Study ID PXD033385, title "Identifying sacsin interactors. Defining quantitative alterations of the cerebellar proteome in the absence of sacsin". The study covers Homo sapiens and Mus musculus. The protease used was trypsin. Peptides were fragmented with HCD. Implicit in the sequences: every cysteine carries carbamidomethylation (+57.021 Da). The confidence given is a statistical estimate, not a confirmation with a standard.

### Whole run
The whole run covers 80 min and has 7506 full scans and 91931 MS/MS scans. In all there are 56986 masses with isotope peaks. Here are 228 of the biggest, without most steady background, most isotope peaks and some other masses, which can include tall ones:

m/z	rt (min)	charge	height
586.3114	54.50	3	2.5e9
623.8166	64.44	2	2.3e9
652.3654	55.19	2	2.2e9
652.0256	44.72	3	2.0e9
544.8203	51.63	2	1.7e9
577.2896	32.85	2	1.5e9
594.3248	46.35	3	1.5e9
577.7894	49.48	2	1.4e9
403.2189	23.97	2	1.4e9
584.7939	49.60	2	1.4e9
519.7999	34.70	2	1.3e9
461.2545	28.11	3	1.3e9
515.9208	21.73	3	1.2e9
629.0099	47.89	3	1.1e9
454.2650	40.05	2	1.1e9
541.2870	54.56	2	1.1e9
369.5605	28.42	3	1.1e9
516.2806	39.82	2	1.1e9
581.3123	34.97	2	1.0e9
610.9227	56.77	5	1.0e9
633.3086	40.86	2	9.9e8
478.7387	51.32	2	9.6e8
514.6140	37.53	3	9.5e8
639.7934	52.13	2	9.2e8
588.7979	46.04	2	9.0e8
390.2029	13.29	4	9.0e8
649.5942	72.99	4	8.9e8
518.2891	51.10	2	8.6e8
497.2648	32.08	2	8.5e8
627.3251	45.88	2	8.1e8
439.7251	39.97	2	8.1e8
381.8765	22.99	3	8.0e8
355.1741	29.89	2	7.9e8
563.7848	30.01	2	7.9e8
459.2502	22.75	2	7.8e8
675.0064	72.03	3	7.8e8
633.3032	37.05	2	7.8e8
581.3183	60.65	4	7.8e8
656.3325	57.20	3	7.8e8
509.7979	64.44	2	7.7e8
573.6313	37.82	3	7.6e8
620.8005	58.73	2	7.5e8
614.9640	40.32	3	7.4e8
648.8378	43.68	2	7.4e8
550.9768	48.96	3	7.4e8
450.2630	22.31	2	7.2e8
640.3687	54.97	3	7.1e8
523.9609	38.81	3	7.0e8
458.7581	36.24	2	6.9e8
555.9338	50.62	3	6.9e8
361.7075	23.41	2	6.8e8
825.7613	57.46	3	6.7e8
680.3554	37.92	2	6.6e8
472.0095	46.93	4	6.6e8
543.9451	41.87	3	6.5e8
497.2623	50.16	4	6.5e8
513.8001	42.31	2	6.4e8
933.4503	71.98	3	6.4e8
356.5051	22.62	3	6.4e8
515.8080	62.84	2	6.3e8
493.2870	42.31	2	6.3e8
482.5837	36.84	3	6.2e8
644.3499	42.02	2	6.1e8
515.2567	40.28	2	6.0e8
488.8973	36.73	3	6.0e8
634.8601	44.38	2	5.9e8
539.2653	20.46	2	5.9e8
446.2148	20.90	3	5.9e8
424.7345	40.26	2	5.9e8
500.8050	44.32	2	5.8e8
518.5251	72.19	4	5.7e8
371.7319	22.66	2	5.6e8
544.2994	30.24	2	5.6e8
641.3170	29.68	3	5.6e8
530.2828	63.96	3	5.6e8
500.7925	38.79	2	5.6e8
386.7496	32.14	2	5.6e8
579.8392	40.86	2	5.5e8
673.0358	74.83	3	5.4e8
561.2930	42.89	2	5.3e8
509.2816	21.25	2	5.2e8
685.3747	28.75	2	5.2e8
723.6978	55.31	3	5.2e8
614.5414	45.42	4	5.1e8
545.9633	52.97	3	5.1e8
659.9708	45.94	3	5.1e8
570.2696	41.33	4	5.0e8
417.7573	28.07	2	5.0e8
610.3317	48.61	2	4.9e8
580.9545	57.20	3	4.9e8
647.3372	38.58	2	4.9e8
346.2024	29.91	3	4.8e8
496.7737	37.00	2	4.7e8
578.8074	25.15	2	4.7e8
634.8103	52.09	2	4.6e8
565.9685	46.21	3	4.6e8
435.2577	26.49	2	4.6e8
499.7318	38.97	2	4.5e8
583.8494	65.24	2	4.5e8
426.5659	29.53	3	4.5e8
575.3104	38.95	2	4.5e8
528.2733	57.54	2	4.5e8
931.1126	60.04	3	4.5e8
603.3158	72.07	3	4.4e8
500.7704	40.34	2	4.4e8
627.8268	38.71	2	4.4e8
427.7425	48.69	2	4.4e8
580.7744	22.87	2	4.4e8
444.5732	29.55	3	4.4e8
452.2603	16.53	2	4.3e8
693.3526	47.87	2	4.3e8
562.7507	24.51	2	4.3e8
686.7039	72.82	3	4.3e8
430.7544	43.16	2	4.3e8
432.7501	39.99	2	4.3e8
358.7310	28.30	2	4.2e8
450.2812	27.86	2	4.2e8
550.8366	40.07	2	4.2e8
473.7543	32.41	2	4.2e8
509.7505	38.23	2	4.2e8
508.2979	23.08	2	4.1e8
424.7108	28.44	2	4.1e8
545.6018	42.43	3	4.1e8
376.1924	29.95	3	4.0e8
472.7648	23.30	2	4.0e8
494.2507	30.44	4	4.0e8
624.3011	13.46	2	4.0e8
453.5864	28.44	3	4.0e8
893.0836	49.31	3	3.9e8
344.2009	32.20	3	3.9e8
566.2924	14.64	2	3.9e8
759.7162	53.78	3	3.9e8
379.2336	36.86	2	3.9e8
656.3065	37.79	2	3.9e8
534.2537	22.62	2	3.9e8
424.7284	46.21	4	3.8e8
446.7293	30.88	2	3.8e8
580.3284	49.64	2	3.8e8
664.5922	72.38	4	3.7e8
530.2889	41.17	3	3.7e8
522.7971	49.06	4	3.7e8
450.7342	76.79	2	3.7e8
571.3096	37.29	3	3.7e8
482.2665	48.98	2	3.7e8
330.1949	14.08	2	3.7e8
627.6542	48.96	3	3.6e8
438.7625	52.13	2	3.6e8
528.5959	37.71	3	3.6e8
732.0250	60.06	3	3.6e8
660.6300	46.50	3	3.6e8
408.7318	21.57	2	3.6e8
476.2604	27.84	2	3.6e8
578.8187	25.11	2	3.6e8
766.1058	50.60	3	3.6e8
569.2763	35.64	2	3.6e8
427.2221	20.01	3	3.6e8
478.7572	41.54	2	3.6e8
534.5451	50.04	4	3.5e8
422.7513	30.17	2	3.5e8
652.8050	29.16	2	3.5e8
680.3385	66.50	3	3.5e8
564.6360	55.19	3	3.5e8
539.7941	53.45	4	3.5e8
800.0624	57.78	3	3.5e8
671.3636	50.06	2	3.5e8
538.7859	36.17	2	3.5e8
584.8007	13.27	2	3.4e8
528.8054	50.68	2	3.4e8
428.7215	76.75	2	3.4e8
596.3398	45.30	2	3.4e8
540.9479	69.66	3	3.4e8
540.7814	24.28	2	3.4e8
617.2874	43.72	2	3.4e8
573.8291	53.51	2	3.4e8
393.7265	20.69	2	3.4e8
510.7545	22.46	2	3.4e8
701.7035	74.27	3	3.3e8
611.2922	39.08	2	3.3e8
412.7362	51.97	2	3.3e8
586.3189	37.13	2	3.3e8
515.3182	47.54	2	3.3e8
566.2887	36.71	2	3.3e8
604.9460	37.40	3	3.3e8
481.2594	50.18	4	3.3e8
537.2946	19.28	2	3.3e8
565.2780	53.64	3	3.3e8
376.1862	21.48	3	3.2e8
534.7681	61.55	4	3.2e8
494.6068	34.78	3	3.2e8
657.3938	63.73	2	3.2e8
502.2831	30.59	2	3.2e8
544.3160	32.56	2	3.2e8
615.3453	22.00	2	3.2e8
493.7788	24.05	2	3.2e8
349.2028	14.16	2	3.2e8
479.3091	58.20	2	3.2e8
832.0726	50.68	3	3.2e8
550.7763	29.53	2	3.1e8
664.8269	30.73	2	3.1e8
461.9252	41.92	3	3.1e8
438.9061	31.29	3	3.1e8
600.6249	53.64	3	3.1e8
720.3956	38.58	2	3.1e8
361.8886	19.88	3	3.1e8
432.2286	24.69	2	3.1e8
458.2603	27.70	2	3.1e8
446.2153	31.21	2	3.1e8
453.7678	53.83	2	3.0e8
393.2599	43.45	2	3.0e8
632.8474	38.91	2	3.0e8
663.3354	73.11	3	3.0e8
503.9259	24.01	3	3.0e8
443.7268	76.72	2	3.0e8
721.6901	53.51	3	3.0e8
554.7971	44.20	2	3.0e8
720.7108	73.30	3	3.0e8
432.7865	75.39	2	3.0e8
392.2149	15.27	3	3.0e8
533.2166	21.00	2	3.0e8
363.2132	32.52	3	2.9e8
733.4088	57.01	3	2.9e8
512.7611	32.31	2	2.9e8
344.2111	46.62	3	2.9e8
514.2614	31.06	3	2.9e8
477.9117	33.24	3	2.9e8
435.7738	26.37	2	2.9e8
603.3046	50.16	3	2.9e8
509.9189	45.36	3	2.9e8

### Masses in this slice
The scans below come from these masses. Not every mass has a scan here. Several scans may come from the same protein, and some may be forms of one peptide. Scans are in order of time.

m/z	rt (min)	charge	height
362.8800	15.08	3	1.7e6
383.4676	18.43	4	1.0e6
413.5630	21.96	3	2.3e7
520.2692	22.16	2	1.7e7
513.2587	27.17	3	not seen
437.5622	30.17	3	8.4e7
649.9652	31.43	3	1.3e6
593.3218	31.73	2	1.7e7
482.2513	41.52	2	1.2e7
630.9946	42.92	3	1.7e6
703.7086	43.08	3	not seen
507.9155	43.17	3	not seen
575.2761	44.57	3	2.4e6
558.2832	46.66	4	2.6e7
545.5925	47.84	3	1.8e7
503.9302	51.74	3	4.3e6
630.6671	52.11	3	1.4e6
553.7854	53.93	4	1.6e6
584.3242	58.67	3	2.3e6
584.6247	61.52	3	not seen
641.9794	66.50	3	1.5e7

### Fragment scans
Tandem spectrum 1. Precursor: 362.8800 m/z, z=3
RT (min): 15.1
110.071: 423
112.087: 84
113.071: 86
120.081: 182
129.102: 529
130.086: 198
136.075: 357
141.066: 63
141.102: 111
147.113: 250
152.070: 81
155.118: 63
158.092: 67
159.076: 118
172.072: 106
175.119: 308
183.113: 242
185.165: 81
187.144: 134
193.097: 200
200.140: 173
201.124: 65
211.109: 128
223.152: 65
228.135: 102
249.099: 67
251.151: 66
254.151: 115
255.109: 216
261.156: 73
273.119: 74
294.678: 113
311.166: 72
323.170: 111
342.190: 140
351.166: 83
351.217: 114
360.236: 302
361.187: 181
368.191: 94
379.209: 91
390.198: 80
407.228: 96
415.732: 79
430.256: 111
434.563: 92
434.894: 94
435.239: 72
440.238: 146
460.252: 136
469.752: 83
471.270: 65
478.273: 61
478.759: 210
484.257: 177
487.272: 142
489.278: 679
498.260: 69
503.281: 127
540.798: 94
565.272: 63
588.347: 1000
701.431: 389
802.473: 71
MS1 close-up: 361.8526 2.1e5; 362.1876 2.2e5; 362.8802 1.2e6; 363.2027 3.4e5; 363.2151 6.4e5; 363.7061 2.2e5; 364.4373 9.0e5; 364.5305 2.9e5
Putative peptide: LNGTIVEGRK
Certainty: very high
Peaks accounted for: imm(R-17) (112.087); y1-18 (129.102); y1-17 (130.086); internal GT-18 (141.066); y1 (147.113); internal GT (159.076); internal NG (172.072); a2 (200.140); b2-17 (211.109); b2 (228.135); internal NGT-18 (255.109); internal NGT (273.119); y5^2+ (294.678); y6^2+ (351.217); y3 (360.236); b4-18 (368.191); y8^2+ (430.256); y4-18 (471.270); y9-18^2+ (478.273); y9-17^2+ (478.759); y9^2+ (487.272); y4 (489.278); y5 (588.347); y6 (701.431); y7 (802.473)

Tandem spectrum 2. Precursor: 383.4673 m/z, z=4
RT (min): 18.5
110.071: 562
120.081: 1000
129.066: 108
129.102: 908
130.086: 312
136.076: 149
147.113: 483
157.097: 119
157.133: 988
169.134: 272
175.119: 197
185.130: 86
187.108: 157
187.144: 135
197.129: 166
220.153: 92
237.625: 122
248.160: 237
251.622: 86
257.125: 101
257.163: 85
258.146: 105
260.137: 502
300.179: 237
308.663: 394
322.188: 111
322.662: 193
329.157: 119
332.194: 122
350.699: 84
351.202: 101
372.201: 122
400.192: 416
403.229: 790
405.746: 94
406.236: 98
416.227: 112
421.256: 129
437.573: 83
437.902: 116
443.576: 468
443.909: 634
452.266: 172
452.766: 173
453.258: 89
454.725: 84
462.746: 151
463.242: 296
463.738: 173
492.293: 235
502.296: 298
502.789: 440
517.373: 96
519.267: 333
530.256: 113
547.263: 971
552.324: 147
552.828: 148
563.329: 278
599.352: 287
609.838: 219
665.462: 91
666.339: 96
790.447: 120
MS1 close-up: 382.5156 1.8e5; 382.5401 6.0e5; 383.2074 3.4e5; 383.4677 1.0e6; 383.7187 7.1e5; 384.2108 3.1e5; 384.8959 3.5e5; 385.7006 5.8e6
Putative peptide: AIQDVTIKREETK
Certainty: very high
Peaks accounted for: y1-18 (129.102); y1-17 (130.086); y1 (147.113); a2 (157.133); b2 (185.130); y2 (248.160); y7^2+ (452.266); y7^2+ isotope (452.766); y8^2+ (502.789); y9^2+ (552.324); y9^2+ isotope (552.828); y10^2+ (609.838); y6 (790.447)

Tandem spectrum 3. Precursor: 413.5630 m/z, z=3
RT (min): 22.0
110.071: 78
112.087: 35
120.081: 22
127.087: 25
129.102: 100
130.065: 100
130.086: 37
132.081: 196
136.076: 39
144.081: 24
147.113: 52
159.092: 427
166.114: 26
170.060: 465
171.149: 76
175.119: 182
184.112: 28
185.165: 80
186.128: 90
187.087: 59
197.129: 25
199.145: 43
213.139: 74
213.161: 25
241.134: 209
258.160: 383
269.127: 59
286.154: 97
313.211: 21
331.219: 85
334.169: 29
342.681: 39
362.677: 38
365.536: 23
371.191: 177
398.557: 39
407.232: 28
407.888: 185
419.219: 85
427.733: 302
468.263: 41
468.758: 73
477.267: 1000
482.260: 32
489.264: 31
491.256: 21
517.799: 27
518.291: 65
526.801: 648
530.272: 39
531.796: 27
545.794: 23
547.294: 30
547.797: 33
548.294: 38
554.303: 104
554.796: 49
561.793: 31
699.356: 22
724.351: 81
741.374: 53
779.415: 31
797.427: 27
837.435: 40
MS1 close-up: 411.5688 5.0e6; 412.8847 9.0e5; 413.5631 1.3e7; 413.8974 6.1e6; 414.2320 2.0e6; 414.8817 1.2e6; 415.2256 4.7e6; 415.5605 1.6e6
Putative peptide: RETHEALARR
Certainty: moderate
Peaks accounted for: imm(H) (110.071); imm(R-17) (112.087); y2^2+ (166.114); y1 (175.119); a2 (258.160); b2-17 (269.127); b2 (286.154); y2-18 (313.211); y2 (331.219); b6^2+ (362.677); precursor-17^3+ (407.888); b7^2+ (419.219); y8-18^2+ (468.263); y8-17^2+ (468.758); y8^2+ (477.267); b6 (724.351); b7 (837.435)

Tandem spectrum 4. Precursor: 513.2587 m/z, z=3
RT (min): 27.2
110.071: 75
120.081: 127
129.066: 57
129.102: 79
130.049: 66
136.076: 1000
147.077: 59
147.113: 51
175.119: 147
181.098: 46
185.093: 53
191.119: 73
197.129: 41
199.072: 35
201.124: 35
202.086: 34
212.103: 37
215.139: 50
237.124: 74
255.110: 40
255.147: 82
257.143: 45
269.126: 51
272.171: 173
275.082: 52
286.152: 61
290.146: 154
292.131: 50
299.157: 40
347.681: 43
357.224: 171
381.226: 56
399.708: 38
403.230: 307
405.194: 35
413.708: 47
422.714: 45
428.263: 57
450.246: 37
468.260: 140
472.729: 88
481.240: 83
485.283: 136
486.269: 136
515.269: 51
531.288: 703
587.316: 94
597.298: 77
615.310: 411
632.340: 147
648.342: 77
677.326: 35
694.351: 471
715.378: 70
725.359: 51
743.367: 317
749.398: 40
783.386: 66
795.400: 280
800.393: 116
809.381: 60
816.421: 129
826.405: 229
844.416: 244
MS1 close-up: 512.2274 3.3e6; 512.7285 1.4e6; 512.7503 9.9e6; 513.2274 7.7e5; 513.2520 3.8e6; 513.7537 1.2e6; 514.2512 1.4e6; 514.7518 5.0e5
Putative peptide: none found

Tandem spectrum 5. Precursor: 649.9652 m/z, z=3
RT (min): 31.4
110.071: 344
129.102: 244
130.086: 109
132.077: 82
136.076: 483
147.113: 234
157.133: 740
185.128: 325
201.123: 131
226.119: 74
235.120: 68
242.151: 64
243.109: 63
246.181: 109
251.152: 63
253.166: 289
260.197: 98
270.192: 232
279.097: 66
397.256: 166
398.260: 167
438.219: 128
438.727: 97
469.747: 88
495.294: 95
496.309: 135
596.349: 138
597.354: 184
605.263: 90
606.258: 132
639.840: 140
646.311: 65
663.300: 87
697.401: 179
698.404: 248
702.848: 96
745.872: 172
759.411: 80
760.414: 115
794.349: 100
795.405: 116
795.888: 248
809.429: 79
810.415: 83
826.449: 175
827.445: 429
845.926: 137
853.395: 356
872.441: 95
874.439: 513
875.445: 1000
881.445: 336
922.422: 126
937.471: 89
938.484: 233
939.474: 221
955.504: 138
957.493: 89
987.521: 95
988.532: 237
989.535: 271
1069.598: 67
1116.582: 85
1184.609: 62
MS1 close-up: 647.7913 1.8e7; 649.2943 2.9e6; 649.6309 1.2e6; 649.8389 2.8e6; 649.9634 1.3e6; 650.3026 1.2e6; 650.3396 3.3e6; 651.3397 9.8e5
Putative peptide: NQDGEINRNIMEETER
Certainty: high
Peaks accounted for: b2 (243.109); y10^2+ (646.311); y5 (663.300); y11^2+ (702.848); y6 (794.349); y13^2+ (795.888); y14^2+ (853.395)

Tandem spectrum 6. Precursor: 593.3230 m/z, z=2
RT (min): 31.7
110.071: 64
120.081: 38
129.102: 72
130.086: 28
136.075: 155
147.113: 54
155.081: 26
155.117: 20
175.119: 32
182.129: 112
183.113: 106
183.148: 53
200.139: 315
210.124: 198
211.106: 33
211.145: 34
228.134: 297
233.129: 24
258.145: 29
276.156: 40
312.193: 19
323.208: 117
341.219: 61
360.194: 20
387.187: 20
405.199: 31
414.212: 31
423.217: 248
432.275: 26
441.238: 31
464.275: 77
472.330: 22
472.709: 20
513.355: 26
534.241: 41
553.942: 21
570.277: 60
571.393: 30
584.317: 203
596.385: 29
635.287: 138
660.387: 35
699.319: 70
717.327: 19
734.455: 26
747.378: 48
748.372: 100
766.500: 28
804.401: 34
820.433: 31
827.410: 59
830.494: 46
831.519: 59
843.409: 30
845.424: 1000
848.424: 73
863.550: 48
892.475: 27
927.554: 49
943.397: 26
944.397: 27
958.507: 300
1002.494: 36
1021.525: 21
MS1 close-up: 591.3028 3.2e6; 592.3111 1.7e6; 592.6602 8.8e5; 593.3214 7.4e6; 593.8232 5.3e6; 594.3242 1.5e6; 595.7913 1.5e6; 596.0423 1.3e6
Putative peptide: QVIPLTEEEK
Certainty: very high
Peaks accounted for: y1-18 (129.102); y1-17 (130.086); y1 (147.113); internal IP-28 (183.148); a2 (200.139); b2-18 (210.124); b2-17 (211.106); internal IP (211.145); b2 (228.134); y2-18 (258.145); y2 (276.156); internal PLT (312.193); b3-18 (323.208); b3 (341.219); y3-18 (387.187); y3 (405.199); y7-18^2+ (414.212); y7^2+ (423.217); internal PLTE (441.238); y4 (534.241); internal PLTEE (570.277); precursor-18^2+ (584.317); y5 (635.287); internal PLTEEE (699.319); y6 (748.372); y7-18 (827.410); y7 (845.424); b8-18 (892.475); y8 (958.507); b9-18 (1021.525)
Likely interfering peptide: YQDRLATPGLM(+15.99)IRPK, charge 3, m/z 592.33; its peaks: y5 (660.387); b6 (747.378); y7 (830.494); b7 (848.424); b9 (1002.494)

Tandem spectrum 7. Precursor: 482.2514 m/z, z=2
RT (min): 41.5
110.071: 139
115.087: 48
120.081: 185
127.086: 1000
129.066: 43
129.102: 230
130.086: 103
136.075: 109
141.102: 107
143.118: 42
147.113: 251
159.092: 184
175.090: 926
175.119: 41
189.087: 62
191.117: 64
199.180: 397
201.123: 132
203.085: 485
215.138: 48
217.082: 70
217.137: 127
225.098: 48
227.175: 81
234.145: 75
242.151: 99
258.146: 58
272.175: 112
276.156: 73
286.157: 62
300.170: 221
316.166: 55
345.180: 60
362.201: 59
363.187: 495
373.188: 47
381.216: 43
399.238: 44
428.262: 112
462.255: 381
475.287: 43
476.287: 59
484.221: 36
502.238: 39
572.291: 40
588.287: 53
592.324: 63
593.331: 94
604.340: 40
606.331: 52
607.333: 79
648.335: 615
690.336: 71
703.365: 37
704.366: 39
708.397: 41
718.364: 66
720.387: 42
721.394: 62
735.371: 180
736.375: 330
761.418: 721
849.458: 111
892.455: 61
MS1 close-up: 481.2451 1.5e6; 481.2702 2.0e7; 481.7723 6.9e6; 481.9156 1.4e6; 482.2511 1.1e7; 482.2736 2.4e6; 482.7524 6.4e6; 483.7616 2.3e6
Putative peptide: AMLWVSEK
Certainty: very high
Peaks accounted for: y1-18 (129.102); y1-17 (130.086); y1 (147.113); imm(W) (159.092); a2 (175.090); internal SE-28 (189.087); b2 (203.085); internal SE (217.082); y2-18 (258.146); internal LW-28 (272.175); y2 (276.156); internal WV (286.157); internal LW (300.170); b3 (316.166); y3-18 (345.180); y3 (363.187); internal WVS (373.188); y6^2+ (381.216); internal LWV (399.238); y4 (462.255); y5 (648.335); y6 (761.418); y7 (892.455)

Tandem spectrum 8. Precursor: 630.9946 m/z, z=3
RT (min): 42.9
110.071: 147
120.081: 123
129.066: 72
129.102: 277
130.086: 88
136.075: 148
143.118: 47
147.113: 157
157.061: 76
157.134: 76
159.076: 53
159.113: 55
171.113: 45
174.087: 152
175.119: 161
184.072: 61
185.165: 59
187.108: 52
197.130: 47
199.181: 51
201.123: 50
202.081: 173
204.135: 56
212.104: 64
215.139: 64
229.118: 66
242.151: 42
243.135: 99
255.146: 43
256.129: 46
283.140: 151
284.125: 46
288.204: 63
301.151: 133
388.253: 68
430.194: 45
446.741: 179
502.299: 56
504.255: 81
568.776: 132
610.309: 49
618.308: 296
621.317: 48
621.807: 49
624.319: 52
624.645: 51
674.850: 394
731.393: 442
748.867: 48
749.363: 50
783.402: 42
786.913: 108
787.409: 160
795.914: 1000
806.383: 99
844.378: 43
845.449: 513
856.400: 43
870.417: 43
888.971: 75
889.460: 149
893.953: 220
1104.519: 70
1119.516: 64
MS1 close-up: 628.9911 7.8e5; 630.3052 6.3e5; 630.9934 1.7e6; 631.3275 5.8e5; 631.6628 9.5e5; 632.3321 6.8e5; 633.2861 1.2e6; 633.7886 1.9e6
Putative peptide: NSVELLVEDRGNQVYR
Certainty: very high
Peaks accounted for: imm(Y) (136.075); internal SV-28 (159.113); a2 (174.087); y1 (175.119); b2-18 (184.072); internal SV (187.108); internal VE-28 (201.123); b2 (202.081); internal EL-28 (215.139); internal VE (229.118); internal EL (243.135); b3-18 (283.140); b3-17 (284.125); b3 (301.151); b4 (430.194); y7^2+ (446.741); y8^2+ (504.255); y9^2+ (568.776); y10^2+ (618.308); y11^2+ (674.850); y12^2+ (731.393); y13-18^2+ (786.913); y13-17^2+ (787.409); y13^2+ (795.914); y14^2+ (845.449); y15^2+ (888.971); y9-17 (1119.516)

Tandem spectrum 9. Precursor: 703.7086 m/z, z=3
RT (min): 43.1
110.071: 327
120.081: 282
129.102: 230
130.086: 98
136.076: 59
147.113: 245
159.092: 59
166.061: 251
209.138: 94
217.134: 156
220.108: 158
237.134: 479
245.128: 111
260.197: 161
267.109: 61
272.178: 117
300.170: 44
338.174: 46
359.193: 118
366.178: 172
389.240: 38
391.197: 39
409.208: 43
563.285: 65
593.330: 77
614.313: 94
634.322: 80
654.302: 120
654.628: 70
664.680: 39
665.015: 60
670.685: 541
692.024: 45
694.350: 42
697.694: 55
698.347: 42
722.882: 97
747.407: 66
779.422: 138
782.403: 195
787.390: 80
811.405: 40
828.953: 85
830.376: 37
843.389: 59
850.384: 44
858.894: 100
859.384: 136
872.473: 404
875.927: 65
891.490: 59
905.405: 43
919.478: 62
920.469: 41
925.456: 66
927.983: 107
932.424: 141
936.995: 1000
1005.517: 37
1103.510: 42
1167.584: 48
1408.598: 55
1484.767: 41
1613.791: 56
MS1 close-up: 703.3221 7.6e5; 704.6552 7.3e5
Putative peptide: VHESVIGRNPEGQLGFELK
Certainty: very high
Peaks accounted for: imm(H) (110.071); imm(F) (120.081); y1-18 (129.102); y1-17 (130.086); y1 (147.113); a2 (209.138); b2 (237.134); y2 (260.197); internal HE (267.109); b3 (366.178); y3 (389.240); y5 (593.330); y18^3+ (670.685); y13^2+ (722.882); y14^2+ (779.422); y15^2+ (828.953); y16^2+ (872.473); y8 (891.490); b17^2+ (925.456); y17-18^2+ (927.983); y17^2+ (936.995); y18^2+ (1005.517)

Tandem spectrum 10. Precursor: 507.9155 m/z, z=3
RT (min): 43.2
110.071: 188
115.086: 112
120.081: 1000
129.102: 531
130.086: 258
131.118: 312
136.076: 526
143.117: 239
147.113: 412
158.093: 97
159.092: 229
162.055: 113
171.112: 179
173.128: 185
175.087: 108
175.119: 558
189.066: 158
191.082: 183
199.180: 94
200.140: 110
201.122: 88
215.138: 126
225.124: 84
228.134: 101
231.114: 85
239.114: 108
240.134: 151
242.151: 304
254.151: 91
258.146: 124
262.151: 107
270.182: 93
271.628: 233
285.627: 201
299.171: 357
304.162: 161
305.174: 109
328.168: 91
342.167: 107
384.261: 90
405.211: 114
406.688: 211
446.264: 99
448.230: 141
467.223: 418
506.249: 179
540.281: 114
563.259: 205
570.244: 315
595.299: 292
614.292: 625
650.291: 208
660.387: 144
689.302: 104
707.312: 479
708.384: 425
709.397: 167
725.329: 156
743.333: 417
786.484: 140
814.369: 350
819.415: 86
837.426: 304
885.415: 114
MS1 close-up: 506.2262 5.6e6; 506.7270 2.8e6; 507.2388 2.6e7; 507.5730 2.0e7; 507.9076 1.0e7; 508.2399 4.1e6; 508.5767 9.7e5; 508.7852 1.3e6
Putative peptide: YKFTPAAEFYER
Certainty: very high
Peaks accounted for: imm(F) (120.081); imm(Y) (136.076); y1-17 (158.093); y1 (175.119); internal PAA (240.134); y2 (304.162); y3 (467.223); b4 (540.281); y4 (614.292); y5-18 (725.329); y5 (743.333); y6 (814.369); y7 (885.415)

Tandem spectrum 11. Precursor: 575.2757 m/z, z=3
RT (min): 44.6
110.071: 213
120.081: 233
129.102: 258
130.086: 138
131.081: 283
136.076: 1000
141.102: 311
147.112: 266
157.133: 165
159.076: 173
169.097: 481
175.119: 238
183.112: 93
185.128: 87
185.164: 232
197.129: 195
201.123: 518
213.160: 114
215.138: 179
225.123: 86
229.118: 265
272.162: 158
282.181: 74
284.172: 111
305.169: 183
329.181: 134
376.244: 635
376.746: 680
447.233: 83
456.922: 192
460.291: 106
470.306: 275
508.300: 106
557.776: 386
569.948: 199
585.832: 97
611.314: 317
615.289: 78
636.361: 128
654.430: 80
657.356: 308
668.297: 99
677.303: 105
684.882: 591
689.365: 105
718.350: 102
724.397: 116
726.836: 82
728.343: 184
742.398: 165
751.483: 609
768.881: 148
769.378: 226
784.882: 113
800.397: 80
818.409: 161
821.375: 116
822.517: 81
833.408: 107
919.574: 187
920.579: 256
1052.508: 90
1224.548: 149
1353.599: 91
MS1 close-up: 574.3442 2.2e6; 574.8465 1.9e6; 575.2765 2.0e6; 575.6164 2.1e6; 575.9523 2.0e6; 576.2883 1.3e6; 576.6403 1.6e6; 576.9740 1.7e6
Putative peptide: SAIVEGDSFEEIYHK
Certainty: very high
Peaks accounted for: imm(H) (110.071); imm(F) (120.081); y1-18 (129.102); y1-17 (130.086); a2 (131.081); imm(Y) (136.076); y1 (147.112); b2 (159.076); b3 (272.162); y2 (284.172); y3 (447.233); y11-18^2+ (668.297); y11^2+ (677.303); y5 (689.365); y12^2+ (726.836); y6-18 (800.397); y6 (818.409); y8 (1052.508); y10 (1224.548); y11 (1353.599)

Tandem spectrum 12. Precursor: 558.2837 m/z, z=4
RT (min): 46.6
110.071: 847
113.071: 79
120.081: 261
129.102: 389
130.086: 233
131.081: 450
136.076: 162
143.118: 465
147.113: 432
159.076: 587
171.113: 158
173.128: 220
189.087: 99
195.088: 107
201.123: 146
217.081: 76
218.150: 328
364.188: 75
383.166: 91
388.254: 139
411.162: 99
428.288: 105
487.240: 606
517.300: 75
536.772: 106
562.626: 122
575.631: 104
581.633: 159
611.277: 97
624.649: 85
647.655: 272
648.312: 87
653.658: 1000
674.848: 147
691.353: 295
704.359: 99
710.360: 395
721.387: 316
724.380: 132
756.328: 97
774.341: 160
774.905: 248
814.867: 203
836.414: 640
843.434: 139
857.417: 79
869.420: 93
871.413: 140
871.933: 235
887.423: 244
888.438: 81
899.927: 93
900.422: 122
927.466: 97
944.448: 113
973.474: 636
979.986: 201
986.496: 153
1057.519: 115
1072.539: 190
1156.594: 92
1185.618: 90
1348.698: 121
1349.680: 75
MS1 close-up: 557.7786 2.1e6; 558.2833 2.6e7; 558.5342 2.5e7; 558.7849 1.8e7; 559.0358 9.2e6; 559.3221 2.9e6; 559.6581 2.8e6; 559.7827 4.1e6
Putative peptide: TGISEGHTVYIVHDGFEGLAK
Certainty: very high
Peaks accounted for: imm(H) (110.071); imm(F) (120.081); y1-18 (129.102); y1-17 (130.086); a2 (131.081); imm(Y) (136.076); internal GI-28 (143.118); y1 (147.113); b2 (159.076); internal GI (171.113); internal SE-28 (189.087); internal GH (195.088); y2-17 (201.123); internal SE (217.081); y2 (218.150); internal TVY (364.188); y4 (388.254); internal SEGH (411.162); y9^2+ (487.240); y5 (517.300); y10^2+ (536.772); y15^3+ (562.626); y16^3+ (581.633); y17^3+ (624.649); y18^3+ (653.658); y12^2+ (674.848); y19^3+ (691.353); y7-17 (704.359); y20^3+ (710.360); y7 (721.387); y13^2+ (724.380); y14^2+ (774.905); y8 (836.414); y15^2+ (843.434); b16^2+ (857.417); y17-18^2+ (927.466); y9 (973.474); y18^2+ (979.986); y10 (1072.539); y11 (1185.618); y12 (1348.698)

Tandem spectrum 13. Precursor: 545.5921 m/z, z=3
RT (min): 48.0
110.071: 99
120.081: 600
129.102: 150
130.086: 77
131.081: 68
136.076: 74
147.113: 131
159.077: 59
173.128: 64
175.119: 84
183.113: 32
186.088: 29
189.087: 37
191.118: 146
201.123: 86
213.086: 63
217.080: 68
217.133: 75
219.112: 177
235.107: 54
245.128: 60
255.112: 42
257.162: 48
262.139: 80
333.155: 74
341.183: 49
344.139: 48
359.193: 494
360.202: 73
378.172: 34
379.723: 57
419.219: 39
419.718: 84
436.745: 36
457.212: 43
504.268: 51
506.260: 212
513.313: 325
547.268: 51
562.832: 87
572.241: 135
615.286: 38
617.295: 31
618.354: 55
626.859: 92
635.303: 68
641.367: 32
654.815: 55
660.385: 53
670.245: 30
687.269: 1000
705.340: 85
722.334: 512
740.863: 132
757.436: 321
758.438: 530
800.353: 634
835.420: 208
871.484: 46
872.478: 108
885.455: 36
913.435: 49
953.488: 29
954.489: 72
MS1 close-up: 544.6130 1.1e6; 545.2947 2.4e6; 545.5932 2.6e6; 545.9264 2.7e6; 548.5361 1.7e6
Putative peptide: DRANDDLLSEFPDK
Certainty: very high
Peaks accounted for: imm(F) (120.081); y1-18 (129.102); y1-17 (130.086); y1 (147.113); internal LS-28 (173.128); internal LS-18 (183.113); internal AN (186.088); internal SE-28 (189.087); internal LS (201.123); internal PD (213.086); internal SE (217.080); internal FP-28 (217.133); internal FP (245.128); y2 (262.139); y3-18 (341.183); b6^2+ (344.139); y3 (359.193); b4 (457.212); y4 (506.260); b5 (572.241); y5-18 (617.295); y5 (635.303); b6-17 (670.245); b6 (687.269); y6 (722.334); b7 (800.353); y7 (835.420); b8 (913.435)
Likely interfering peptide: FANPFPAAVR, charge 2, m/z 545.29; its peaks: y1 (175.119); b2 (219.112); b3 (333.155); y5 (513.313); y6 (660.385); y7 (757.436)

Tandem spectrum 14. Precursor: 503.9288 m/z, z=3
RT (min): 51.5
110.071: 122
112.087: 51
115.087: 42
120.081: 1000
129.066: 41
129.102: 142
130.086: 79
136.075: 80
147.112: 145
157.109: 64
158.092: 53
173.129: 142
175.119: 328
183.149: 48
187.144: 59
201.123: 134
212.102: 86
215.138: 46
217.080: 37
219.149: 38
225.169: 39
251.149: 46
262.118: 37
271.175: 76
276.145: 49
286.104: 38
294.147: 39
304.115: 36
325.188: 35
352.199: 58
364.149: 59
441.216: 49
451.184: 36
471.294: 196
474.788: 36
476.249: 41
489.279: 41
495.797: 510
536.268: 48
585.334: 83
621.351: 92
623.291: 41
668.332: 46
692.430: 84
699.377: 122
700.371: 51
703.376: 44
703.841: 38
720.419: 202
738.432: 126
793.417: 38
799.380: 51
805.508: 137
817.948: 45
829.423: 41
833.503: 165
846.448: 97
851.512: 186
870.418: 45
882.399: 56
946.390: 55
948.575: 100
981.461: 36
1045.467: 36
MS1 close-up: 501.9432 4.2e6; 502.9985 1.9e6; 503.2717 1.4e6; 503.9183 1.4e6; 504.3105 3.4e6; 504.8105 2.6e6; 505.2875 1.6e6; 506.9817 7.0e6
Putative peptide: LSSEFVFNNPNIK at M+1
Certainty: very high
Peaks accounted for: imm(F) (120.081); y1-18 (129.102); y1-17 (130.086); y1 (147.112); a2 (173.129); b2 (201.123); internal SSE-18 (286.104); internal SSE (304.115); internal PNI (325.188); internal SEF (364.149); internal SSEF (451.184); y4 (471.294); y5 (585.334); y6 (699.377); y7-17 (829.423); y7 (846.448)

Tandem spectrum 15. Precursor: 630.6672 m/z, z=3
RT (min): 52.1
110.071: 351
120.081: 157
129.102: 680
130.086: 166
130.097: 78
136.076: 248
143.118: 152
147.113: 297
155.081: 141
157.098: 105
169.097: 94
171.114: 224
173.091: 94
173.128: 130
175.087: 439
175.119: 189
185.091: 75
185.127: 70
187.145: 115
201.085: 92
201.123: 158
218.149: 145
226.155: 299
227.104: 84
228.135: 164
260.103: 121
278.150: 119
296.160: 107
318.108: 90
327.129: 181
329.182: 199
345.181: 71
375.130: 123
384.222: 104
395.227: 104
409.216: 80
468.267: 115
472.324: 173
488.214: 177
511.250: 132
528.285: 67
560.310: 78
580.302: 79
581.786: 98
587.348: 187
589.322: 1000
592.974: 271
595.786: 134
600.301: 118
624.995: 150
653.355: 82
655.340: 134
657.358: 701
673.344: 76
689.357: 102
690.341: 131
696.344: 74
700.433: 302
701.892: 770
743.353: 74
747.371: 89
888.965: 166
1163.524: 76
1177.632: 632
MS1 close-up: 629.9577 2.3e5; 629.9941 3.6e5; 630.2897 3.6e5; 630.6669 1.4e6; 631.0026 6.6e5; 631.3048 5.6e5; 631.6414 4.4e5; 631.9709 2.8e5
Putative peptide: LGW(+15.99)DPKPGEGHLDALLR
Certainty: moderate
Peaks accounted for: imm(H) (110.071); a2 (143.118); b2 (171.114); y1 (175.119); internal GW(+15.99)D (375.130); y4 (472.324); b4 (488.214); y5 (587.348); y11^2+ (589.322); y16^3+ (592.974); b11^2+ (595.786); precursor-17^3+ (624.995); y12^2+ (653.355); b6-17 (696.344); y6 (700.433); y13^2+ (701.892); y16^2+ (888.965); y11 (1177.632)

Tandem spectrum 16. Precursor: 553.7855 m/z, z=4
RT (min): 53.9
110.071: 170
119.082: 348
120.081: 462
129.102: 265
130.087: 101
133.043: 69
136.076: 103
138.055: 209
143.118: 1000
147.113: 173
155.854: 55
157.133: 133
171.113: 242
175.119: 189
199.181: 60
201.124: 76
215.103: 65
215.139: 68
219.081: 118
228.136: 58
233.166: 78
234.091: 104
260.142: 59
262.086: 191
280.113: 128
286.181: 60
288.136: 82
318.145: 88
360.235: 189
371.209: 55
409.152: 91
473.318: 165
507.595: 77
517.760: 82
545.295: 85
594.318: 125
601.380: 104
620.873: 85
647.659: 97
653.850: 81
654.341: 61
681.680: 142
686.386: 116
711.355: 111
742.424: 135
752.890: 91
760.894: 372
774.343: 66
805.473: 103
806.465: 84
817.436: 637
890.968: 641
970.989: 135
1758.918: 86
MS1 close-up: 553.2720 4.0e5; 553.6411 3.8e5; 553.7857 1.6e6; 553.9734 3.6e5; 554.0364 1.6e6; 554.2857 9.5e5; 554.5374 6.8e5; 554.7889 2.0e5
Putative peptide: GITCFLVDRDTEGFQIGKR
Certainty: very high
Peaks accounted for: imm(F) (120.081); imm(C(cam)) (133.043); a2 (143.118); b2 (171.113); y1 (175.119); internal VD (215.103); internal IT (215.139); internal TC-28 (234.091); internal TC (262.086); y3 (360.235); internal TCF (409.152); y4 (473.318); y13^3+ (507.595); y14^3+ (545.295); y15^3+ (594.318); y5 (601.380); y16^3+ (647.659); y11^2+ (653.850); y12^2+ (711.355); y13^2+ (760.894); y7 (805.473); y14^2+ (817.436); y15^2+ (890.968); y16^2+ (970.989)

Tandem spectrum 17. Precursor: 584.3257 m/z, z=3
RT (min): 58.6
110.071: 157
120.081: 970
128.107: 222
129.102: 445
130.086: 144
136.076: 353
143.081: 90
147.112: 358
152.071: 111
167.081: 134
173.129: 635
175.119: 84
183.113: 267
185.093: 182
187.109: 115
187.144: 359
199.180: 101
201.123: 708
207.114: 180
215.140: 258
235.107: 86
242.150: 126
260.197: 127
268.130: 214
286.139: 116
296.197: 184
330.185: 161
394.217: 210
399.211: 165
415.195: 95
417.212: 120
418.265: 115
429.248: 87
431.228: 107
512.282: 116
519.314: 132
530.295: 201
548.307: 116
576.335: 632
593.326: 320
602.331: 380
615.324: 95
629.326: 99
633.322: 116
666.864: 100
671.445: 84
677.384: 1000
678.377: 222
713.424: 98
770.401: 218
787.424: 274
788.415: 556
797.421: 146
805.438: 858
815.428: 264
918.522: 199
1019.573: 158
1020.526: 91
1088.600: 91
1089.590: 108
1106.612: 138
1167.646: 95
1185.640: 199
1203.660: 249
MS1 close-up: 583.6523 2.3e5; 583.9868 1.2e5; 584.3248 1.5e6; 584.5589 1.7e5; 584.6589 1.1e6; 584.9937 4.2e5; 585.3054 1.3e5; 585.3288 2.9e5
Putative peptide: VTLSFPSTLQTGTGTLK
Certainty: very high
Peaks accounted for: imm(F) (120.081); y1-18 (129.102); y1-17 (130.086); y1 (147.112); internal PS-18 (167.081); a2 (173.129); b2-18 (183.113); internal PS (185.093); internal TL-28 (187.144); b2 (201.123); internal SF-28 (207.114); internal TL (215.140); internal SF (235.107); internal LQ (242.150); y2 (260.197); internal PST-18 (268.130); internal PST (286.139); b3-18 (296.197); y7-18^2+ (330.185); y8-18^2+ (394.217); y4 (418.265); y5 (519.314); b5-18 (530.295); b5 (548.307); y6 (576.335); y12-18^2+ (593.326); y12^2+ (602.331); y13-18^2+ (666.864); y7 (677.384); y8-18 (787.424); y8-17 (788.415); y8 (805.438); b8-18 (815.428); y9 (918.522); y10 (1019.573); y11-18 (1088.600); y11-17 (1089.590); y11 (1106.612); y12-18 (1185.640); y12 (1203.660)

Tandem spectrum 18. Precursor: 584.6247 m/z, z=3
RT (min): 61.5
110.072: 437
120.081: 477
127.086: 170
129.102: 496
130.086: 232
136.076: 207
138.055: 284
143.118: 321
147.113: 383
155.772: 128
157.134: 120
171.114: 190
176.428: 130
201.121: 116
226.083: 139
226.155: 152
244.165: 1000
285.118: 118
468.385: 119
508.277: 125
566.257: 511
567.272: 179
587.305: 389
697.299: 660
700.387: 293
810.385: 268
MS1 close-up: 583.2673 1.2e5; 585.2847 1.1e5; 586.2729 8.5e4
Putative peptide: EHDLAMINQLLDDPK
Certainty: very high
Peaks accounted for: imm(H) (110.072); y1-18 (129.102); y1-17 (130.086); y1 (147.113); y2-18 (226.155); y2 (244.165); b5 (566.257); y5 (587.305); b6 (697.299); y6 (700.387); b7 (810.385)

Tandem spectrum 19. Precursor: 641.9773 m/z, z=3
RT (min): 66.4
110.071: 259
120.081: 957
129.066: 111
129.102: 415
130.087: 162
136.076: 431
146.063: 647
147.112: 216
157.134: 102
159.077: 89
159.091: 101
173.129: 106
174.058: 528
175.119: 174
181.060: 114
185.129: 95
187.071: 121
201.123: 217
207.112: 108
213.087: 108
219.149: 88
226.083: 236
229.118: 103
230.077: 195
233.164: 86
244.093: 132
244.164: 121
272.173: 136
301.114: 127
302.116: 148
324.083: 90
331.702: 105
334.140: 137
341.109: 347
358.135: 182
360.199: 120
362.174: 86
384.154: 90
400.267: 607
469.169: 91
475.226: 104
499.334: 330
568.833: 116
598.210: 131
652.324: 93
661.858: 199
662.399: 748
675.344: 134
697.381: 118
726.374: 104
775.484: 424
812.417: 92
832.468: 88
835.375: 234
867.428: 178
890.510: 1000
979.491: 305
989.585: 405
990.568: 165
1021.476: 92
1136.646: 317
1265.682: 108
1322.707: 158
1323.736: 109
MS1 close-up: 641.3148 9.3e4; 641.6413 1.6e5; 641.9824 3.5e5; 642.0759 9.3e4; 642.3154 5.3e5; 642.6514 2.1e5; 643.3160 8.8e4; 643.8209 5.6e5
Putative peptide: (+42.01)-MQNDAGEFVDLYVPRK
Certainty: very high
Peaks accounted for: imm(F) (120.081); internal AG (129.066); y1-18 (129.102); y1-17 (130.087); imm(Y) (136.076); a1 (146.063); y1 (147.112); internal DA-28 (159.077); b1 (174.058); internal DA (187.071); internal DL-28 (201.123); internal DL (229.118); internal ND (230.077); internal DAG (244.093); internal NDA (301.114); b2 (302.116); y5^2+ (331.702); internal GEF (334.140); internal QND (358.135); internal FVD (362.174); y3 (400.267); y4 (499.334); y9^2+ (568.833); y11^2+ (661.858); y5 (662.399); y12^2+ (697.381); y6 (775.484); y15-17^2+ (867.428); y7 (890.510); y8 (989.585); y9 (1136.646); y10 (1265.682); y11 (1322.707)

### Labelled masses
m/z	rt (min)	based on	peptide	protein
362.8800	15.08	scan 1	LNGTIVEGRK	Rbfox3
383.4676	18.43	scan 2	AIQDVTIKREETK	Rnf214
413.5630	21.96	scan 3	RETHEALARR (uncertain)	Mad1l1, if the peptide is right
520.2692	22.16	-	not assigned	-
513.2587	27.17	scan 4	not assigned	-
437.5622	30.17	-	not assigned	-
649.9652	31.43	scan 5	NQDGEINRNIMEETER	Rnf214
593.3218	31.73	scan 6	QVIPLTEEEK	Acot11
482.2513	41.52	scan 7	AMLWVSEK	Pfkl
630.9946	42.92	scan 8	NSVELLVEDRGNQVYR	Flnb
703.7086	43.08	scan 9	VHESVIGRNPEGQLGFELK	Magi2
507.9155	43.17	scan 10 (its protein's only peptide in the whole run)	YKFTPAAEFYER	Slc6a2 (rests on one peptide)
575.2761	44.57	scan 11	SAIVEGDSFEEIYHK	Dlg4
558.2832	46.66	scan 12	TGISEGHTVYIVHDGFEGLAK	Pfkl
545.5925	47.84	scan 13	DRANDDLLSEFPDK	Dlg4
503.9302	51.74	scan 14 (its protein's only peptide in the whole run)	LSSEFVFNNPNIK at M+1	Isca1 (rests on one peptide)
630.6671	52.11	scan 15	LGW(+15.99)DPKPGEGHLDALLR (uncertain)	Npepps, if the peptide is right
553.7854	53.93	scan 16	GITCFLVDRDTEGFQIGKR	Acadsb
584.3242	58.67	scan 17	VTLSFPSTLQTGTGTLK	Npepps (or a close relative)
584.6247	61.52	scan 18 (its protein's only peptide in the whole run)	EHDLAMINQLLDDPK	Ipcef1 (or a close relative) (rests on one peptide)
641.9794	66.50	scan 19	(+42.01)-MQNDAGEFVDLYVPRK	Rps21

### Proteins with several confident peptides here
- Scans 2 and 5: 2 peptides of RING finger protein 214 (Rnf214, Q8BFU3). These scans cover residues 278-290 and 332-347 of its 668 residues.
- Scans 7 and 12: 2 peptides of ATP-dependent 6-phosphofructokinase, liver type (Pfkl, P12382). These scans cover residues 424-444 and 682-689 of its 780 residues.
- Scans 11 and 13: 2 peptides of Disks large homolog 4 (Dlg4, Q62108). These scans cover residues 545-558 and 689-703 of its 724 residues.